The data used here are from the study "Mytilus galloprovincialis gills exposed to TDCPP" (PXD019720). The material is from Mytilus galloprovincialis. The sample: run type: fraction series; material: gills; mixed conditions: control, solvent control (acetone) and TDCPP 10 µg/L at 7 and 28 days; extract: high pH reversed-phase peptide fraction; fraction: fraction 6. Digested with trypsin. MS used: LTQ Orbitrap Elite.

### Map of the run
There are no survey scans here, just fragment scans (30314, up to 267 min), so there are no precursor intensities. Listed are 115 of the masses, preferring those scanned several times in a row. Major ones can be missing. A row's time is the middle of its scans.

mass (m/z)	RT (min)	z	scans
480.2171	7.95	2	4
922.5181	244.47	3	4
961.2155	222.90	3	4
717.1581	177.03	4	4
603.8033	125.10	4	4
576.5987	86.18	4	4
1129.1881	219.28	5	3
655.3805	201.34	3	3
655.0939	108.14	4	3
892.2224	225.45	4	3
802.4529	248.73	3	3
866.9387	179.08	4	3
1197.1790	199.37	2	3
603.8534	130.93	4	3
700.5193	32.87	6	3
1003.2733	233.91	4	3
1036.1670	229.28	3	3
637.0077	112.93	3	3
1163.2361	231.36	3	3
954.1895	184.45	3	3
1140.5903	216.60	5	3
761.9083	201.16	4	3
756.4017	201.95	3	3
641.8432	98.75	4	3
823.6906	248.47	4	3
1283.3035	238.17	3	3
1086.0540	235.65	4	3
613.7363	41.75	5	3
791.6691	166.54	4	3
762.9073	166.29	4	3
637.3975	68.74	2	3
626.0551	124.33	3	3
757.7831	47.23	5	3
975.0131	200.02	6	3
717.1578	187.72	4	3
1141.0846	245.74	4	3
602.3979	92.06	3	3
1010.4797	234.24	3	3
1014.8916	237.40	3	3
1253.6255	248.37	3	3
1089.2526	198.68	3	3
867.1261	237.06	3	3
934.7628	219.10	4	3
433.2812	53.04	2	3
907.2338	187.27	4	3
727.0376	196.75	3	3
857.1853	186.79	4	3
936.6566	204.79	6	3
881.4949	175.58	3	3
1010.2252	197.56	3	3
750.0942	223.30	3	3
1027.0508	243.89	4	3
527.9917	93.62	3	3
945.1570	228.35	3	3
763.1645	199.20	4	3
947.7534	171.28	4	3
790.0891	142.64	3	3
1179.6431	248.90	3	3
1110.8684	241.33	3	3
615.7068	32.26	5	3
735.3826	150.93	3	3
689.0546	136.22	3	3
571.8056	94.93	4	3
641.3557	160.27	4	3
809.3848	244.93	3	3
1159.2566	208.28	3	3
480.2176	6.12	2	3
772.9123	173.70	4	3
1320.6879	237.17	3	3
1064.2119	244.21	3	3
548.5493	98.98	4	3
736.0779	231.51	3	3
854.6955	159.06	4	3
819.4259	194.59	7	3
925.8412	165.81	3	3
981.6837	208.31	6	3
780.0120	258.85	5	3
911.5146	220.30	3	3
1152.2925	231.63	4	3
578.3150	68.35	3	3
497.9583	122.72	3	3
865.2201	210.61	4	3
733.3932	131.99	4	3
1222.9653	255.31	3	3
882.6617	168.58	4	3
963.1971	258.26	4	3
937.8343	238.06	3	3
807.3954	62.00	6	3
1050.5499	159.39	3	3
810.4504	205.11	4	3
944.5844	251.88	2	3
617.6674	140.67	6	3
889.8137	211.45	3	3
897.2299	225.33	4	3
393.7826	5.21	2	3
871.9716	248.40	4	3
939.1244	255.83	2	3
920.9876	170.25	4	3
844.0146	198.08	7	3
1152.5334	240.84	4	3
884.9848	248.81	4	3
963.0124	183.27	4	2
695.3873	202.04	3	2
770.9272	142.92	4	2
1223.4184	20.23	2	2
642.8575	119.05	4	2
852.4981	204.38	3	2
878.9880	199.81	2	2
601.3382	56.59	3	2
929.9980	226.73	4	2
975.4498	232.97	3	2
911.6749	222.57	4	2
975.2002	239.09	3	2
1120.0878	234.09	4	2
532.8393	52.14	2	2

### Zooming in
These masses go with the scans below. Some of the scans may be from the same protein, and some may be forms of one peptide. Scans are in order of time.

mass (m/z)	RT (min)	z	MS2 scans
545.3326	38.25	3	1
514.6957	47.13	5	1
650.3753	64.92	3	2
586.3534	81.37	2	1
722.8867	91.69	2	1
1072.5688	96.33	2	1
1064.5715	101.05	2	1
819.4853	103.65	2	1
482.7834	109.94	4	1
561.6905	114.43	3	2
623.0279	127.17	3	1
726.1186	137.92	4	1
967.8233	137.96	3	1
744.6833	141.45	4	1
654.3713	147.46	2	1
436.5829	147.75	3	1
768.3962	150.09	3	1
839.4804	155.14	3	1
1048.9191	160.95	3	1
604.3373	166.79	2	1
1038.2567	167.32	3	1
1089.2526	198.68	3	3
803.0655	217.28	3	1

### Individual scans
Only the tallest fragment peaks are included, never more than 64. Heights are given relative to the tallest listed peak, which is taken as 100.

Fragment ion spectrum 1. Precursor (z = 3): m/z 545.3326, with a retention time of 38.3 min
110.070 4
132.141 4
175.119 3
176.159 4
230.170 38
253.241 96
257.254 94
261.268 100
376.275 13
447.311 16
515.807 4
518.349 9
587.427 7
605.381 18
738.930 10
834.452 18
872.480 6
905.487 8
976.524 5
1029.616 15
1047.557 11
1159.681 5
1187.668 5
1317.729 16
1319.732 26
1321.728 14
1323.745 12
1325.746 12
Putative peptide: [+229.1629]-K[+229.1629]AAAGGDSAAK[+229.1629]
Confidence: 99%
Explained peaks:
- tag ion, 230.170
- y1, 376.275
- y2, 447.311
- y3, 518.349
- b1, 587.427
- y4, 605.381
- y7, 834.452
- y8, 905.487
- y9, 976.524
- b7, 1029.616
- y10, 1047.557
- a9, 1159.681
- b9, 1187.668

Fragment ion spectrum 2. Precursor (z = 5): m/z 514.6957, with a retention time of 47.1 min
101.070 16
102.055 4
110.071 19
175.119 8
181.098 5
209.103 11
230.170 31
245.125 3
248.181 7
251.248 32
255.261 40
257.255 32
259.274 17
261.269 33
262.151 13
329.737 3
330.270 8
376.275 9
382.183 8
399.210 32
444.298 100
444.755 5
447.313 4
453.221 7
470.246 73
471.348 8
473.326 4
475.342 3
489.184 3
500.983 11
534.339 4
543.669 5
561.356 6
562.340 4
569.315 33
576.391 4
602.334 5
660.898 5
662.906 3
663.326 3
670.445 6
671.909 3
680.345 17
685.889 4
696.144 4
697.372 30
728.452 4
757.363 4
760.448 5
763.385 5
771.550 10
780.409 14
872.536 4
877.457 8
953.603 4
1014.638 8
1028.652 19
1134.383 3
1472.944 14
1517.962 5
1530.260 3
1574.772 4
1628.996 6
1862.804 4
Putative peptide: [+229.1629]-K[+229.1629]AIQDK[+229.1629]EQPM[+15.9949]QVAHSR
Confidence: 99%
Explained peaks:
- immonium Q, 101.070
- immonium E, 102.055
- immonium H, 110.071
- y1, 175.119
- tag ion, 230.170
- y2-17, 245.125
- y2, 262.151
- b2^2, 329.737
- y3-17, 382.183
- y3, 399.210
- y4-17, 453.221
- y4, 470.246
- b7^3, 500.983
- b8^3, 543.669
- y5, 569.315
- int. DK[+229.1629]E, 602.334
- y6-17, 680.345
- y6, 697.372
- b3, 771.550
- y7-64, 780.409
- b5, 1014.638
- b8, 1628.996

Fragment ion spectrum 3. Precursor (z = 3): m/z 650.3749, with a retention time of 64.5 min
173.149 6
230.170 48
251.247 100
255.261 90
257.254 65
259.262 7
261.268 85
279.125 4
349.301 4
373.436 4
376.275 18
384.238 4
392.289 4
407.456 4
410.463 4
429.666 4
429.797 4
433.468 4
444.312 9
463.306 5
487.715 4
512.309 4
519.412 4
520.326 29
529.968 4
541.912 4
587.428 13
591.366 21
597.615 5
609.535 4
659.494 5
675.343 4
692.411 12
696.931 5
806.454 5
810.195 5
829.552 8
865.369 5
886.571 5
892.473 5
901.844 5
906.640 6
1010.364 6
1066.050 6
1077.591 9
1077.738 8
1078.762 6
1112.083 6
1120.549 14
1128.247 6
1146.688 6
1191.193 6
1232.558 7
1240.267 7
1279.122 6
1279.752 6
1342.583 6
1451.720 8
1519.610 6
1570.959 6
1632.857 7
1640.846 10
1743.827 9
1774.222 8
Putative peptide: [+229.1629]-K[+229.1629]IEGPC[+57.0215]NTAGSK[+229.1629]
Confidence: 99%
Explained peaks:
- tag ion, 230.170
- y1, 376.275
- y2, 463.306
- y3, 520.326
- b1, 587.428
- y4, 591.366
- y5, 692.411
- y6, 806.454
- b3, 829.552
- b4, 886.571
- y9, 1120.549

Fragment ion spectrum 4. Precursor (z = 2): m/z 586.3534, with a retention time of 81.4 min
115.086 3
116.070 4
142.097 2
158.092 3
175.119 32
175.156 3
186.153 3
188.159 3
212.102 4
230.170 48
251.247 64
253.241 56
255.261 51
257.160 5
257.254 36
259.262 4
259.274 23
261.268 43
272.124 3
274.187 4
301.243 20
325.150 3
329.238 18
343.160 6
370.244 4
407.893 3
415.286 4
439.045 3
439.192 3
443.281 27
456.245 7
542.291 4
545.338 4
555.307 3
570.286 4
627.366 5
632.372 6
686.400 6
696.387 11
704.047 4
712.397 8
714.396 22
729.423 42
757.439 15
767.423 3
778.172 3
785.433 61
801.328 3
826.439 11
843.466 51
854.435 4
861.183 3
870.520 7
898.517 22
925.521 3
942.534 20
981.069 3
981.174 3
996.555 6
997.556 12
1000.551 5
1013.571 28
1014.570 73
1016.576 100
Putative peptide: [+229.1629]-VNPSSALVR
Confidence: 99%
Explained peaks:
- y1-17, 158.092
- y1, 175.119
- tag ion, 230.170
- y2-17, 257.160
- int. PSS, 272.124
- y2, 274.187
- a1, 301.243
- b1, 329.238
- int. PSSA, 343.160
- y3-17, 370.244
- a2, 415.286
- b2, 443.281
- int. PSSAL, 456.245
- y5, 545.338
- b4, 627.366
- y6, 632.372
- a5, 686.400
- b5-18, 696.387
- y7-17, 712.397
- b5, 714.396
- y7, 729.423
- a6, 757.439
- b6-18, 767.423
- b6, 785.433
- y8-17, 826.439
- y8, 843.466
- a7, 870.520
- b7, 898.517

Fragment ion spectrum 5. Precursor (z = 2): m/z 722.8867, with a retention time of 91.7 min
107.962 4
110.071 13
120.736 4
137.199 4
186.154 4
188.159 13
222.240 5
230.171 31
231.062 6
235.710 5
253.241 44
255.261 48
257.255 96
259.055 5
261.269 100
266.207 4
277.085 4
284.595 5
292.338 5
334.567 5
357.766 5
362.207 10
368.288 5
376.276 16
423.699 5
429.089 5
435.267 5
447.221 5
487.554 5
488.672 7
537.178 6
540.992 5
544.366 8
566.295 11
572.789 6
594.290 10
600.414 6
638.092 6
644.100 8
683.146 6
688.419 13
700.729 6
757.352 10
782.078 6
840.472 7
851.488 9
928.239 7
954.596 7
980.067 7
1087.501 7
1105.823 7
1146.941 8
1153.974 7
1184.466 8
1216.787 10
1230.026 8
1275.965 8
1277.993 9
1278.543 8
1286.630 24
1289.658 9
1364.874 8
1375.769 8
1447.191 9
Putative peptide: [+229.1629]-C[+57.0215]GFYSGPAK[+229.1629]
Confidence: 90%
Explained peaks:
- tag ion, 230.171
- a1, 362.207
- y1, 376.276
- b2, 447.221
- y3, 544.366
- a3, 566.295
- b3, 594.290
- y5, 688.419
- b4, 757.352
- y6, 851.488

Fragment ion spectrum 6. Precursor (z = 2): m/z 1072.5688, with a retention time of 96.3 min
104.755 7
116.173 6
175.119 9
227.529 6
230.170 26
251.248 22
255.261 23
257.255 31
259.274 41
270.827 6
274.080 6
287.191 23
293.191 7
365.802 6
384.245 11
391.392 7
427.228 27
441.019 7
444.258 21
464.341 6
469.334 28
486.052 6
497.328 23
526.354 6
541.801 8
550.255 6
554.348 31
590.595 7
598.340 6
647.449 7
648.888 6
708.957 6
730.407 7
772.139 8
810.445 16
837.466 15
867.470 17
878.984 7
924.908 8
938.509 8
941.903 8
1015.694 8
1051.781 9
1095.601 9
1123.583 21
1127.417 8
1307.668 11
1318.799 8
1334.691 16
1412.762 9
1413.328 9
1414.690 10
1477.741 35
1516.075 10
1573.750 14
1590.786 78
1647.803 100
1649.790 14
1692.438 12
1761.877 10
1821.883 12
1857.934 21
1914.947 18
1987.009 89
Putative peptide: [+229.1629]-GPLGP[+15.9949]P[+15.9949]GPSGQAGPP[+15.9949]GVP[+15.9949]GVR
Confidence: 70%
Explained peaks:
- y1, 175.119
- tag ion, 230.170
- b1, 287.191
- b2, 384.245
- y4-17, 427.228
- y4, 444.258
- a3, 469.334
- b3, 497.328
- a4, 526.354
- b4, 554.348
- y8, 810.445
- b7, 837.466
- y9, 867.470
- y10, 938.509
- y12, 1123.583
- y14, 1307.668
- b13, 1334.691
- y16, 1477.741
- y17-17, 1573.750
- y17, 1590.786
- y18, 1647.803
- y20, 1857.934

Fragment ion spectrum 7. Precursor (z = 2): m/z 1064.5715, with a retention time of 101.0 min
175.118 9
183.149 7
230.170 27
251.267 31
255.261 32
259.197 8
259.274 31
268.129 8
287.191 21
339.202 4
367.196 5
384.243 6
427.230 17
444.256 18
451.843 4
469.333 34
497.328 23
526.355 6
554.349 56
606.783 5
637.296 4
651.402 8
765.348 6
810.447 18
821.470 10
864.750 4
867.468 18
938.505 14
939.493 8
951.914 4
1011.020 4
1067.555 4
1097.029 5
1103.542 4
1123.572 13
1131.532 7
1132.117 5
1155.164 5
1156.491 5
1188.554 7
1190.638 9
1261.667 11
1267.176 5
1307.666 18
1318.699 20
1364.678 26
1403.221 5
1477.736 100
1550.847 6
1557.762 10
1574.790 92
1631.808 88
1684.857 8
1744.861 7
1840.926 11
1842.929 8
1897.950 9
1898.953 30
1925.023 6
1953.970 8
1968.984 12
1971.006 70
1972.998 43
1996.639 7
Putative peptide: [+229.1629]-GPLGPP[+15.9949]GPSGQAGPP[+15.9949]GVP[+15.9949]GVR
Confidence: 70%
Explained peaks:
- y1, 175.118
- tag ion, 230.170
- a1, 259.197
- int. GPP[+15.9949], 268.129
- b1, 287.191
- int. PP[+15.9949]GV, 367.196
- b2, 384.243
- y4-17, 427.230
- y4, 444.256
- a3, 469.333
- b3, 497.328
- a4, 526.355
- b4, 554.349
- b5, 651.402
- y8, 810.447
- b7, 821.470
- y9, 867.468
- y10, 938.505
- b11, 1190.638
- b12, 1261.667
- y14, 1307.666
- b13, 1318.699
- y15, 1364.678
- y16, 1477.736
- y17-17, 1557.762
- y17, 1574.790
- y18, 1631.808

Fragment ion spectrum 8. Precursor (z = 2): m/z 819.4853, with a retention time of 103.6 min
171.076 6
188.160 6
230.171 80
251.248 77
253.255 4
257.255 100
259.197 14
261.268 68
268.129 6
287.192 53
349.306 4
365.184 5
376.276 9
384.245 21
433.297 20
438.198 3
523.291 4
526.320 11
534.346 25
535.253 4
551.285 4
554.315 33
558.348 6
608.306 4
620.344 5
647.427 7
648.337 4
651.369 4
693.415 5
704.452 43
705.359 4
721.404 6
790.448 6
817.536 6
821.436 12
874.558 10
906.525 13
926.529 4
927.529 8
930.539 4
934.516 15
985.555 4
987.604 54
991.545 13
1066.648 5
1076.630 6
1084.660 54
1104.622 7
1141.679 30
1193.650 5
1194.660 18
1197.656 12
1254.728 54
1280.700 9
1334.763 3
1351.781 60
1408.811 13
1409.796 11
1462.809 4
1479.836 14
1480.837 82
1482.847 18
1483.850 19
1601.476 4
Putative peptide: [+229.1629]-GPP[+15.9949]GPP[+15.9949]GIGLTGK[+229.1629]
Confidence: 90%
Explained peaks:
- int. P[+15.9949]G, 171.076
- tag ion, 230.171
- a1, 259.197
- int. PP[+15.9949]G, 268.129
- b1, 287.192
- int. PP[+15.9949]GP, 365.184
- y1, 376.276
- b2, 384.245
- y2, 433.297
- int. P[+15.9949]GPP[+15.9949]G, 438.198
- a4, 526.320
- y3, 534.346
- int. PP[+15.9949]GPP[+15.9949]G, 535.253
- int. P[+15.9949]GPP[+15.9949]GI, 551.285
- b4, 554.315
- y4, 647.427
- b5, 651.369
- y5, 704.452
- y6, 817.536
- b7, 821.436
- y7, 874.558
- a8, 906.525
- b8, 934.516
- y8, 987.604
- b9, 991.545
- y9-18, 1066.648
- a10, 1076.630
- y9, 1084.660
- b10, 1104.622
- y10, 1141.679
- y11, 1254.728
- y12-17, 1334.763
- y12, 1351.781

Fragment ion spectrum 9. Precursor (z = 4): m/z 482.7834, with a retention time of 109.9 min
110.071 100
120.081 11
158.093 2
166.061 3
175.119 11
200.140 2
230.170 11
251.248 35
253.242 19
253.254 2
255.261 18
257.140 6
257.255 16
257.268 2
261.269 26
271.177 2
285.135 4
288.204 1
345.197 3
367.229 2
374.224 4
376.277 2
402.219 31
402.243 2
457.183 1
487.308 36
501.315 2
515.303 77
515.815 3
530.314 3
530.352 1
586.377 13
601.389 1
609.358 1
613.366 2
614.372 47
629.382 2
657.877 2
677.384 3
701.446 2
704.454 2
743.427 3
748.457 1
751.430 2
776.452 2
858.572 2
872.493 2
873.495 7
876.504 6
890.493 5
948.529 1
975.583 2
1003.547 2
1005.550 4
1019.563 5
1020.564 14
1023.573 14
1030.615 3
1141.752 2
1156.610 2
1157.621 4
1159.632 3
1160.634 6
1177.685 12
Putative peptide: [+229.1629]-DGLVHFGDK[+229.1629]VNLR
Confidence: 99%
Explained peaks:
- immonium H, 110.071
- immonium F, 120.081
- y1-17, 158.093
- y1, 175.119
- tag ion, 230.170
- int. HF-28, 257.140
- y2-17, 271.177
- int. HF, 285.135
- y2, 288.204
- b1, 345.197
- a2, 374.224
- b2, 402.219
- y3, 402.243
- int. HFGD, 457.183
- y6^2, 487.308
- y4, 501.315
- b3, 515.303
- y7^2, 515.815
- int. GDK[+229.1629], 530.314
- a4, 586.377
- b4, 614.372
- int. GDK[+229.1629]V, 629.382
- y9^2, 657.877
- int. FGDK[+229.1629], 677.384
- b5, 751.430
- y5, 858.572
- y7, 1030.615
- y8, 1177.685

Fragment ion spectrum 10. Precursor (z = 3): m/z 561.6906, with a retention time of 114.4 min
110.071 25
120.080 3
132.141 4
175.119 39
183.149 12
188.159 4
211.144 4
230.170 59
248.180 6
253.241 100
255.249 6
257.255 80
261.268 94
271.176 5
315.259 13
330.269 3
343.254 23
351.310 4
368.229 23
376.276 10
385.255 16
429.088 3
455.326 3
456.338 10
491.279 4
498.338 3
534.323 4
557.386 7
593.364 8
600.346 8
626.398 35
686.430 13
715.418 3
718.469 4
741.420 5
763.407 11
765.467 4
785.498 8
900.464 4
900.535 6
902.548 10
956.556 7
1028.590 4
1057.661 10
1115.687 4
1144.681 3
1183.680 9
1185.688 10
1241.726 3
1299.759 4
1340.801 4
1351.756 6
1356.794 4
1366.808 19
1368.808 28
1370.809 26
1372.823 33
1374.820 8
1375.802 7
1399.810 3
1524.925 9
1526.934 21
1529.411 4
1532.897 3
Putative peptide: [+229.1629]-IIEK[+229.1629]DQLPIR
Confidence: 99%
Explained peaks:
- y1, 175.119
- tag ion, 230.170
- y2-17, 271.176
- a1, 315.259
- b1, 343.254
- y3-17, 368.229
- y3, 385.255
- b2, 456.338
- y4, 498.338
- a3, 557.386
- b6^2, 593.364
- y5, 626.398
- int. IEK[+229.1629]D, 715.418
- y6, 741.420
- b5, 1057.661
- y9, 1340.801

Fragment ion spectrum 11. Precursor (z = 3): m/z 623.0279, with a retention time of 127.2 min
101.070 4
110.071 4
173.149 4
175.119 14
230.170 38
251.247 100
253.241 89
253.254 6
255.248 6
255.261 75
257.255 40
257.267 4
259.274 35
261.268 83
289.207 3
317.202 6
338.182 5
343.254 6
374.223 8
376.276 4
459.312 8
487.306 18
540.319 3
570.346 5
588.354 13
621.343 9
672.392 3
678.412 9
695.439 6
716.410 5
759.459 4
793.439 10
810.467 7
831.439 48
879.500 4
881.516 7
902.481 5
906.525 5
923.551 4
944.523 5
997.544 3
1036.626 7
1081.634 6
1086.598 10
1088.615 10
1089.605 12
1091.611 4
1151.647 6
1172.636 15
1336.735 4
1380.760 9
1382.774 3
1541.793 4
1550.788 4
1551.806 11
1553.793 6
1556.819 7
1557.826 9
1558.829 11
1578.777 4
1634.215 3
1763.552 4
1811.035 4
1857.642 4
Putative peptide: [+229.1629]-SGLTQDLIDK[+229.1629]YR
Confidence: 99%
Explained peaks:
- immonium Q, 101.070
- y1, 175.119
- tag ion, 230.170
- a1, 289.207
- b1, 317.202
- y2, 338.182
- b2, 374.223
- a3, 459.312
- b3, 487.306
- b4-18, 570.346
- b4, 588.354
- y3-17, 678.412
- y3, 695.439
- b5, 716.410
- y4-17, 793.439
- y4, 810.467
- b6, 831.439
- y5-17, 906.525
- y5, 923.551
- b7, 944.523
- y6, 1036.626
- b9, 1172.636
- y9, 1380.760

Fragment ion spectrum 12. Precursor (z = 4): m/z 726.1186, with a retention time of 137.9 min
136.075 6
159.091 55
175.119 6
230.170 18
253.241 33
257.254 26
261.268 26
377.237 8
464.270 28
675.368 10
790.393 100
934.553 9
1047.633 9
Putative peptide: [+229.1629]-FSPNDWANSNQSNYLVSDK[+229.1629]TR
Confidence: 90%
Explained peaks:
- immonium Y, 136.075
- immonium W, 159.091
- y1, 175.119
- tag ion, 230.170
- b1, 377.237
- b2, 464.270
- b4, 675.368
- b5, 790.393
- y6, 934.553
- y7, 1047.633

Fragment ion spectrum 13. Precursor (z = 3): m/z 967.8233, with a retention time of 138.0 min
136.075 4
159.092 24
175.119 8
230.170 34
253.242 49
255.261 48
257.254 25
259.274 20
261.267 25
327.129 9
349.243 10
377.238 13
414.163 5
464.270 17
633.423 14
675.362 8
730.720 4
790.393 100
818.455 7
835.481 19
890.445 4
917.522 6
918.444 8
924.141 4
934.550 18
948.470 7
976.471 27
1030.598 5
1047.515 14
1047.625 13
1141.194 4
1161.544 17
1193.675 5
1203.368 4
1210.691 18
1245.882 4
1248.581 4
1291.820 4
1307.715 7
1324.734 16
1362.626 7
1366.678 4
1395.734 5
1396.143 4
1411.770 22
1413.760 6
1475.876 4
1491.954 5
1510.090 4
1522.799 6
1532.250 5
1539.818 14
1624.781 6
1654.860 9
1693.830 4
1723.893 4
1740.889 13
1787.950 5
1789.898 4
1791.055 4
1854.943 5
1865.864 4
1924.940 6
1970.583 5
Same neutral mass as scan 12, in a different charge state and at about the same time. The peaks in common include scan 12's b1, b2, b4, b5, y1, y6 and y7.
Putative peptide: [+229.1629]-FSPNDWANSNQSNYLVSDK[+229.1629]TR
Confidence: 99%
Explained peaks:
- immonium Y, 136.075
- immonium W, 159.092
- y1, 175.119
- tag ion, 230.170
- int. PND, 327.129
- a1, 349.243
- b1, 377.238
- int. SPND, 414.163
- b2, 464.270
- y3, 633.423
- b4, 675.362
- b5, 790.393
- y5-17, 818.455
- y5, 835.481
- y6-17, 917.522
- y6, 934.550
- a6, 948.470
- b6, 976.471
- y7-17, 1030.598
- b7, 1047.515
- y7, 1047.625
- b8, 1161.544
- y8-17, 1193.675
- y8, 1210.691
- b9, 1248.581
- y9-17, 1307.715
- y9, 1324.734
- b10, 1362.626
- y10, 1411.770
- y11-17, 1522.799
- y11, 1539.818
- y13-17, 1723.893
- y13, 1740.889
- y14, 1854.943

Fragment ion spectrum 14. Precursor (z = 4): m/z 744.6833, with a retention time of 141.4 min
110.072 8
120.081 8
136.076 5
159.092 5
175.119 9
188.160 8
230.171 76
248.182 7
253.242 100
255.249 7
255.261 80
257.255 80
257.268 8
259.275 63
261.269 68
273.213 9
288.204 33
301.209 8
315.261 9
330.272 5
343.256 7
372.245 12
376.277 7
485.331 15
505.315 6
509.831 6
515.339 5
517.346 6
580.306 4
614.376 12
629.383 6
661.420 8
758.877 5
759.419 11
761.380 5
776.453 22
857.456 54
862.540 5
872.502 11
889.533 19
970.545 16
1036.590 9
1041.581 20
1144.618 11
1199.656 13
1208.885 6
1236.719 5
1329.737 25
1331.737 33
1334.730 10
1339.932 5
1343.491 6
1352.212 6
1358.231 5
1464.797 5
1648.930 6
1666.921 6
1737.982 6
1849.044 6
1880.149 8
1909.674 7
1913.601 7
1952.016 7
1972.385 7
Putative peptide: [+229.1629]-AALEQDLAIK[+229.1629]NNSIFIDREK[+229.1629]
Confidence: 99%
Explained peaks:
- immonium F, 120.081
- tag ion, 230.171
- a1, 273.213
- b1, 301.209
- b2, 372.245
- y1, 376.277
- b3, 485.331
- y2, 505.315
- b4, 614.376
- y3, 661.420
- y4-17, 759.419
- y4, 776.453
- b6, 857.456
- y5-17, 872.502
- y5, 889.533
- b7, 970.545
- y6, 1036.590
- b8, 1041.581
- y8, 1236.719
- y19-17^2, 1329.737
- y10, 1464.797

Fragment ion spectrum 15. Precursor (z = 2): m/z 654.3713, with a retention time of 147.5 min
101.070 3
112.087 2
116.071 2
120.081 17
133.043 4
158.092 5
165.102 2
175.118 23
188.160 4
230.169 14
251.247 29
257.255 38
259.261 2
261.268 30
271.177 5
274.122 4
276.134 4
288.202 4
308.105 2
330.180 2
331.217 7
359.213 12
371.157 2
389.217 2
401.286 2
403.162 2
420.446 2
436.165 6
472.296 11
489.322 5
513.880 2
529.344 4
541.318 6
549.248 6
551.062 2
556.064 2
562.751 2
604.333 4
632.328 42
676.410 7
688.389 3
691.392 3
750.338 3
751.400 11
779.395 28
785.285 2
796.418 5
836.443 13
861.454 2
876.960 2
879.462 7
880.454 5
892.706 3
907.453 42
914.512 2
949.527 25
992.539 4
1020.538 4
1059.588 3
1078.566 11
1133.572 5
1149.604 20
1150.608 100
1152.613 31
Putative peptide: [+229.1629]-ELC[+57.0215]FQILR
Confidence: 99%
Explained peaks:
- immonium Q, 101.070
- immonium R-17, 112.087
- immonium F, 120.081
- immonium C(cam), 133.043
- y1-17, 158.092
- y1, 175.118
- tag ion, 230.169
- y2-17, 271.177
- y2, 288.202
- a1, 331.217
- b1, 359.213
- int. FQI, 389.217
- y3, 401.286
- int. C[+57.0215]FQ, 436.165
- b2, 472.296
- y4, 529.344
- int. LC[+57.0215]FQ, 549.248
- a3, 604.333
- b3, 632.328
- y5, 676.410
- a4, 751.400
- b4, 779.395
- y6, 836.443
- a5, 879.462
- b5, 907.453
- y7, 949.527
- a6, 992.539
- b6, 1020.538

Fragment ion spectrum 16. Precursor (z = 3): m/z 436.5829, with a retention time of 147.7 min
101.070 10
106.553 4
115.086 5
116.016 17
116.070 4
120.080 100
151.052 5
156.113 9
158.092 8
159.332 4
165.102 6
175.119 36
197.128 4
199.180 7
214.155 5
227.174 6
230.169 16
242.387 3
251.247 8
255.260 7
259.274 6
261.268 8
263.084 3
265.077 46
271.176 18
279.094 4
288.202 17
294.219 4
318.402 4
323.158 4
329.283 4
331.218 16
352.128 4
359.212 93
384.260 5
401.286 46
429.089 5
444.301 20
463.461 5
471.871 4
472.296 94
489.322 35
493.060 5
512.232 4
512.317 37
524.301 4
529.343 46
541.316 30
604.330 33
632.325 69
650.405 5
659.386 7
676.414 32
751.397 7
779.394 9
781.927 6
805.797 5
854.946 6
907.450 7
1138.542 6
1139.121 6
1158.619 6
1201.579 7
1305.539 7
Same neutral mass as scan 15, in a different charge state and at about the same time. Recurring here: that scan's b3, b4, b5, y1, y2, y3, y4 and y5.
Putative peptide: [+229.1629]-ELC[+57.0215]FQILR
Confidence: 99%
Explained peaks:
- immonium Q, 101.070
- immonium F, 120.080
- y1-17, 158.092
- y1, 175.119
- int. IL-28, 199.180
- int. IL, 227.174
- tag ion, 230.169
- y2-17, 271.176
- y2, 288.202
- a1, 331.218
- b1, 359.212
- y3-17, 384.260
- y3, 401.286
- a2, 444.301
- b2, 472.296
- y4-17, 512.317
- y4, 529.343
- a3, 604.330
- b3, 632.325
- y5-17, 659.386
- y5, 676.414
- a4, 751.397
- b4, 779.394
- b5, 907.450

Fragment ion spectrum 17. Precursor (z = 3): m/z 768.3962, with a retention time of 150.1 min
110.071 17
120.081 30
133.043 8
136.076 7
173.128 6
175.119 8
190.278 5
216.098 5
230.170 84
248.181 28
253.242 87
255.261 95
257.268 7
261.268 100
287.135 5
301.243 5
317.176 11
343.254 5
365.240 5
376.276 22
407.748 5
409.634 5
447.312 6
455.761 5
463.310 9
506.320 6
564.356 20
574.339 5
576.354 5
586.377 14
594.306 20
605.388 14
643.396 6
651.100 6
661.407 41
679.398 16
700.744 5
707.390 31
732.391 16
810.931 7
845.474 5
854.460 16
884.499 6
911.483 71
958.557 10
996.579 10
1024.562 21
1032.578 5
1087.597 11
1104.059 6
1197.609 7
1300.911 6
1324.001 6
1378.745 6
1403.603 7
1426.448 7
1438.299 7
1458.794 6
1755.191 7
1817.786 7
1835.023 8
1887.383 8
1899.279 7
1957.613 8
Putative peptide: [+229.1629]-YSNIFGIGDC[+57.0215]TNAPTSK[+229.1629]
Confidence: 99%
Explained peaks:
- immonium F, 120.081
- immonium C(cam), 133.043
- immonium Y, 136.076
- tag ion, 230.170
- int. TNA, 287.135
- a1, 365.240
- y1, 376.276
- y2, 463.310
- y3, 564.356
- b3, 594.306
- y4-18, 643.396
- y4, 661.407
- a4, 679.398
- b4, 707.390
- b5, 854.460
- b6, 911.483
- b7, 1024.562

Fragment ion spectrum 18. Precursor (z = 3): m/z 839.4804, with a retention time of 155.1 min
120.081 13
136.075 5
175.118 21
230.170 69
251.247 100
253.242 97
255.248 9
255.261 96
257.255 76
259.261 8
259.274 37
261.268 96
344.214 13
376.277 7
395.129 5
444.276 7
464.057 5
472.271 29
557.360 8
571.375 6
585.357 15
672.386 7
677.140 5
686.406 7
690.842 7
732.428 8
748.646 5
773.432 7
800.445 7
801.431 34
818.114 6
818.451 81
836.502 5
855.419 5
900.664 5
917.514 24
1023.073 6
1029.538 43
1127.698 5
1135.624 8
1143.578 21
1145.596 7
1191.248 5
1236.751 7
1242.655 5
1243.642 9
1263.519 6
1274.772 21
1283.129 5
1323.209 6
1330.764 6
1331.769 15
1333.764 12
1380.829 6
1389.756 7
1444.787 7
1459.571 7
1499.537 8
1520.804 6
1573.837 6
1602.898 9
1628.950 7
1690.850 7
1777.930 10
Putative peptide: [+229.1629]-NQLSELDNVK[+229.1629]VPSVFAAAR
Confidence: 99%
Explained peaks:
- immonium F, 120.081
- y1, 175.118
- tag ion, 230.170
- b1, 344.214
- a2, 444.276
- b2, 472.271
- a3, 557.360
- int. NVK[+229.1629], 571.375
- b3, 585.357
- b4, 672.386
- int. DNVK[+229.1629], 686.406
- a5, 773.432
- b10^2, 800.445
- b5, 801.431
- y8, 818.451
- y9, 917.514
- y17^2, 1023.073
- b7, 1029.538
- b8, 1143.578
- b9, 1242.655
- y10, 1274.772
- y13, 1602.898

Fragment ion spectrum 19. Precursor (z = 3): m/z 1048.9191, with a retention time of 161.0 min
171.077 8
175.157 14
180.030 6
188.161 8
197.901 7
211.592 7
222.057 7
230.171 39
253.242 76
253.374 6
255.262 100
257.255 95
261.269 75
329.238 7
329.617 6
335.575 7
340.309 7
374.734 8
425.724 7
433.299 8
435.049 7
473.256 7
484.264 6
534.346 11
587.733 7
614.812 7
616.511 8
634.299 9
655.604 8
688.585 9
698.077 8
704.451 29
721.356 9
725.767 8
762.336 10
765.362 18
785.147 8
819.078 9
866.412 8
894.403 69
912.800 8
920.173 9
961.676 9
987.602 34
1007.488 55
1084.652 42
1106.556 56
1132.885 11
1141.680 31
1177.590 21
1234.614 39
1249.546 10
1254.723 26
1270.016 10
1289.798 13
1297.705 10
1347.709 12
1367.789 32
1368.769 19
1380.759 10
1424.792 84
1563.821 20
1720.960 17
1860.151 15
Putative peptide: no peptide assigned

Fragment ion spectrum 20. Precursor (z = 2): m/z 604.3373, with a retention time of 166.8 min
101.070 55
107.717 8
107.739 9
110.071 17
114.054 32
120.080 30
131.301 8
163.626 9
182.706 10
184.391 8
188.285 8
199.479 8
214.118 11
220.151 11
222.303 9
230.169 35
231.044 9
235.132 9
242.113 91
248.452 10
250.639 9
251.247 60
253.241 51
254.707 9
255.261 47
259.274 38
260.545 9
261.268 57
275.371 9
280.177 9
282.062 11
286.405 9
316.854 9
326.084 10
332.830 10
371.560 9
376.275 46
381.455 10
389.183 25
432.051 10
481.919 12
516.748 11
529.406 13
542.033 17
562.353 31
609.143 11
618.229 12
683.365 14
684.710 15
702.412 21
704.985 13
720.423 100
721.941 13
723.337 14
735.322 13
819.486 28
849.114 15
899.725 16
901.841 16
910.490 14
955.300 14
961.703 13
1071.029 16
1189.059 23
Putative peptide: [+42.0106]-AQFVGTWK[+229.1629]
Confidence: 99%
Explained peaks:
- immonium Q, 101.070
- b1, 114.054
- immonium F, 120.080
- a2, 214.118
- tag ion, 230.169
- b2, 242.113
- y1, 376.275
- b3, 389.183
- y2, 562.353
- y4-18, 702.412
- y4, 720.423
- y5, 819.486

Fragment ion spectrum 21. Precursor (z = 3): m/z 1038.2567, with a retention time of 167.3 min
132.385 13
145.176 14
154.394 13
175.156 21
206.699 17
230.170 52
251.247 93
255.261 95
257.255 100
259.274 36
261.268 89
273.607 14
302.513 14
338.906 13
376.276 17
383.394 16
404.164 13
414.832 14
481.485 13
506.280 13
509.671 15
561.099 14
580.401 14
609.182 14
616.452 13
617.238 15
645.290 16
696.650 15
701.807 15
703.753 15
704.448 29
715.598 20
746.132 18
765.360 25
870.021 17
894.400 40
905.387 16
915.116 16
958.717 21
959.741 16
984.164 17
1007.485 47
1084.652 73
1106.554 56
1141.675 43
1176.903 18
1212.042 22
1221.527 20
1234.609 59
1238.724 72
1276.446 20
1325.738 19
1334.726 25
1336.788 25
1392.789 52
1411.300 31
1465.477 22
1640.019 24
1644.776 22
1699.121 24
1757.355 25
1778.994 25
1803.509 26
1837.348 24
Putative peptide: [+229.1629]-ENYEELVAGLK[+229.1629]GP[+15.9949]PGPP[+15.9949]GIGLTGK[+229.1629]
Confidence: 25%
Competing matches: [+229.1629]-ENYEELVAGLK[+229.1629]GPP[+15.9949]GPP[+15.9949]GIGLTGK[+229.1629] - 15%
Positional isomers that this scan does not fully resolve.
Explained peaks, assuming the first:
- tag ion, 230.170
- y1, 376.276
- y5, 704.448
- b4, 765.360
- b5, 894.400
- b6, 1007.485
- y9, 1084.652
- b7, 1106.554
- y10, 1141.675
- b9, 1234.609
- y11, 1238.724

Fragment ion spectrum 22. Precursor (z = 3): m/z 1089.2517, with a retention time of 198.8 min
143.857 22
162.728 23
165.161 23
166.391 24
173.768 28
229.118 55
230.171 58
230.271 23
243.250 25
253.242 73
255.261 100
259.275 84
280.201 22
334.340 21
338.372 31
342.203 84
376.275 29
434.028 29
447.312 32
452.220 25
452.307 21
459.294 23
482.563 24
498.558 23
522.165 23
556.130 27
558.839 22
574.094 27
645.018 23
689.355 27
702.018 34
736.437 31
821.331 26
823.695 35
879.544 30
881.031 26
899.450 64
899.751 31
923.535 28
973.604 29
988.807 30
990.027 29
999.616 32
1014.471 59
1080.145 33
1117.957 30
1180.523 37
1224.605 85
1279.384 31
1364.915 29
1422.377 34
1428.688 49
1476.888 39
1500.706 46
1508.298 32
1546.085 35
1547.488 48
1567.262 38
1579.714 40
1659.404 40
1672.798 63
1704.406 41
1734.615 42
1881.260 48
Putative peptide: IDIILGPVTC[+57.0215]GPK[+229.1629]PFGFPIDC[+57.0215]YEAK[+229.1629]
Confidence: 90%
Explained peaks:
- b2, 229.118
- tag ion, 230.171
- b3, 342.203
- y1, 376.275
- y2, 447.312
- y5, 899.450
- y6, 1014.471
- y8, 1224.605
- y10, 1428.688
- y12, 1672.798

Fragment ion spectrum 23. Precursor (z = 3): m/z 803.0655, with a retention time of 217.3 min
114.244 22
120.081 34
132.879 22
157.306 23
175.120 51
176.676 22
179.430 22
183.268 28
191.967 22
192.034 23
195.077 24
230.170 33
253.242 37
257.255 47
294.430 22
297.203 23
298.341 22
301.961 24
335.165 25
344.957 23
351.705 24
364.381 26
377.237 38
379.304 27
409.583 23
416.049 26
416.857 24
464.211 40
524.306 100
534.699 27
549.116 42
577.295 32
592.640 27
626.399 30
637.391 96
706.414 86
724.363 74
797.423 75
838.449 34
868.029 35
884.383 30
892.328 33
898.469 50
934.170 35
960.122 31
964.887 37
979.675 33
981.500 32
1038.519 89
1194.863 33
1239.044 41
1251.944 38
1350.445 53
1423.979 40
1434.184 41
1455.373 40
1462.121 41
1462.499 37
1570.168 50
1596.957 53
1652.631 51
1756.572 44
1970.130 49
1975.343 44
Putative peptide: [+229.1629]-FFLC[+57.0215]TLDNEGGSLFLSSDR
Confidence: 99%
Explained peaks:
- immonium F, 120.081
- y1, 175.120
- tag ion, 230.170
- b1, 377.237
- y4, 464.211
- b2, 524.306
- y5, 577.295
- b3, 637.391
- y6, 724.363
- b4, 797.423
- b5, 898.469
- y9, 981.500
- y10, 1038.519

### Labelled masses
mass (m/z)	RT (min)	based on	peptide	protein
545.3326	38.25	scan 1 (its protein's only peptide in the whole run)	[+229.1629]-K[+229.1629]AAAGGDSAAK[+229.1629]	Uncharacterized protein (A0A8B6FF45) (rests on one peptide)
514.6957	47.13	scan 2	[+229.1629]-K[+229.1629]AIQDK[+229.1629]EQPM[+15.9949]QVAHSR	Tektin (A0A8B6GHQ1)
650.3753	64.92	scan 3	[+229.1629]-K[+229.1629]IEGPC[+57.0215]NTAGSK[+229.1629]	Cilia- and flagella-associated protein 161 (A0A8B6F3H7)
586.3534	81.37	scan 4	[+229.1629]-VNPSSALVR	Tektin (A0A8B6GHQ1)
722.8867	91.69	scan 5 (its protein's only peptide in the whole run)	[+229.1629]-C[+57.0215]GFYSGPAK[+229.1629]	Fucolectin tachylectin-4 pentraxin-1 domain-containing protein (A0A8B6BGT2) (rests on one peptide)
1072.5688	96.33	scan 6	[+229.1629]-GPLGP[+15.9949]P[+15.9949]GPSGQAGPP[+15.9949]GVP[+15.9949]GVR (uncertain)	Collagen, type IX, alpha (A0A8B6GDL1), if the peptide is right
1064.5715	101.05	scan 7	[+229.1629]-GPLGPP[+15.9949]GPSGQAGPP[+15.9949]GVP[+15.9949]GVR (uncertain)	Collagen, type IX, alpha (A0A8B6GDL1), if the peptide is right
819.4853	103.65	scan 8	[+229.1629]-GPP[+15.9949]GPP[+15.9949]GIGLTGK[+229.1629]	Collagen, type IX, alpha (A0A8B6GDL1)
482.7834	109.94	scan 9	[+229.1629]-DGLVHFGDK[+229.1629]VNLR	Cilia- and flagella-associated protein 161 (A0A8B6F3H7)
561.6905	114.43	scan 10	[+229.1629]-IIEK[+229.1629]DQLPIR	Fibrillin 1 (A0A8B6FCU4)
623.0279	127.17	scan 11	[+229.1629]-SGLTQDLIDK[+229.1629]YR	Sushi domain-containing protein (A0A8B6FV33)
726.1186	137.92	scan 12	[+229.1629]-FSPNDWANSNQSNYLVSDK[+229.1629]TR	Tektin (A0A8B6GHQ1)
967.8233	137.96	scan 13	[+229.1629]-FSPNDWANSNQSNYLVSDK[+229.1629]TR	Tektin (A0A8B6GHQ1)
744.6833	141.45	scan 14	[+229.1629]-AALEQDLAIK[+229.1629]NNSIFIDREK[+229.1629]	Tektin (A0A8B6GHQ1)
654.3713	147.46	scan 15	[+229.1629]-ELC[+57.0215]FQILR	Collagen, type IX, alpha (A0A8B6GDL1)
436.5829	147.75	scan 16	[+229.1629]-ELC[+57.0215]FQILR	Collagen, type IX, alpha (A0A8B6GDL1)
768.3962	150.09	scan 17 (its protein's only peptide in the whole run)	[+229.1629]-YSNIFGIGDC[+57.0215]TNAPTSK[+229.1629]	Sulfide:quinone oxidoreductase, mitochondrial (A0A8B6H7H1) (rests on one peptide)
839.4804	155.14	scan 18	[+229.1629]-NQLSELDNVK[+229.1629]VPSVFAAAR	Tektin (A0A8B6GHQ1)
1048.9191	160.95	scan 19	unknown	-
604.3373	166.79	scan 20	[+42.0106]-AQFVGTWK[+229.1629]	Sushi domain-containing protein (A0A8B6FV33)
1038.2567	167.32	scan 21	[+229.1629]-ENYEELVAGLK[+229.1629]GP[+15.9949]PGPP[+15.9949]GIGLTGK[+229.1629] (only a guess)	Collagen, type IX, alpha (A0A8B6GDL1), if the peptide is right
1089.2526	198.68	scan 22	IDIILGPVTC[+57.0215]GPK[+229.1629]PFGFPIDC[+57.0215]YEAK[+229.1629]	Fibrillin 1 (A0A8B6FCU4)
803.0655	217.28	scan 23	[+229.1629]-FFLC[+57.0215]TLDNEGGSLFLSSDR	Cilia- and flagella-associated protein 161 (A0A8B6F3H7)

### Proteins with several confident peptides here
- Scans 2, 4, 12, 13, 14 and 18: 5 peptides of Tektin (MGAL_10B026084, A0A8B6GHQ1). These scans cover residues 103-111, 121-139, 146-166, 436-451 and 505-524 of its 541 residues.
- Scans 3, 9 and 23: 3 peptides of Cilia- and flagella-associated protein 161 (MGAL_10B009340, A0A8B6F3H7). These scans cover residues 61-73, 109-120 and 150-168 of its 293 residues.
- Scans 8, 15 and 16: 2 peptides of Collagen, type IX, alpha (MGAL_10B012587, A0A8B6GDL1). These scans cover residues 834-841 and 853-865 of its 1000 residues. Scans 6, 7 and 21 may belong here too.
- Scans 10 and 22: 2 peptides of Fibrillin 1 (MGAL_10B052405, A0A8B6FCU4). These scans cover residues 515-524 and 537-561 of its 641 residues.
- Scans 11 and 20: 2 peptides of Sushi domain-containing protein (MGAL_10B008745, A0A8B6FV33). These scans cover residues 2-9 and 25-36 of its 888 residues.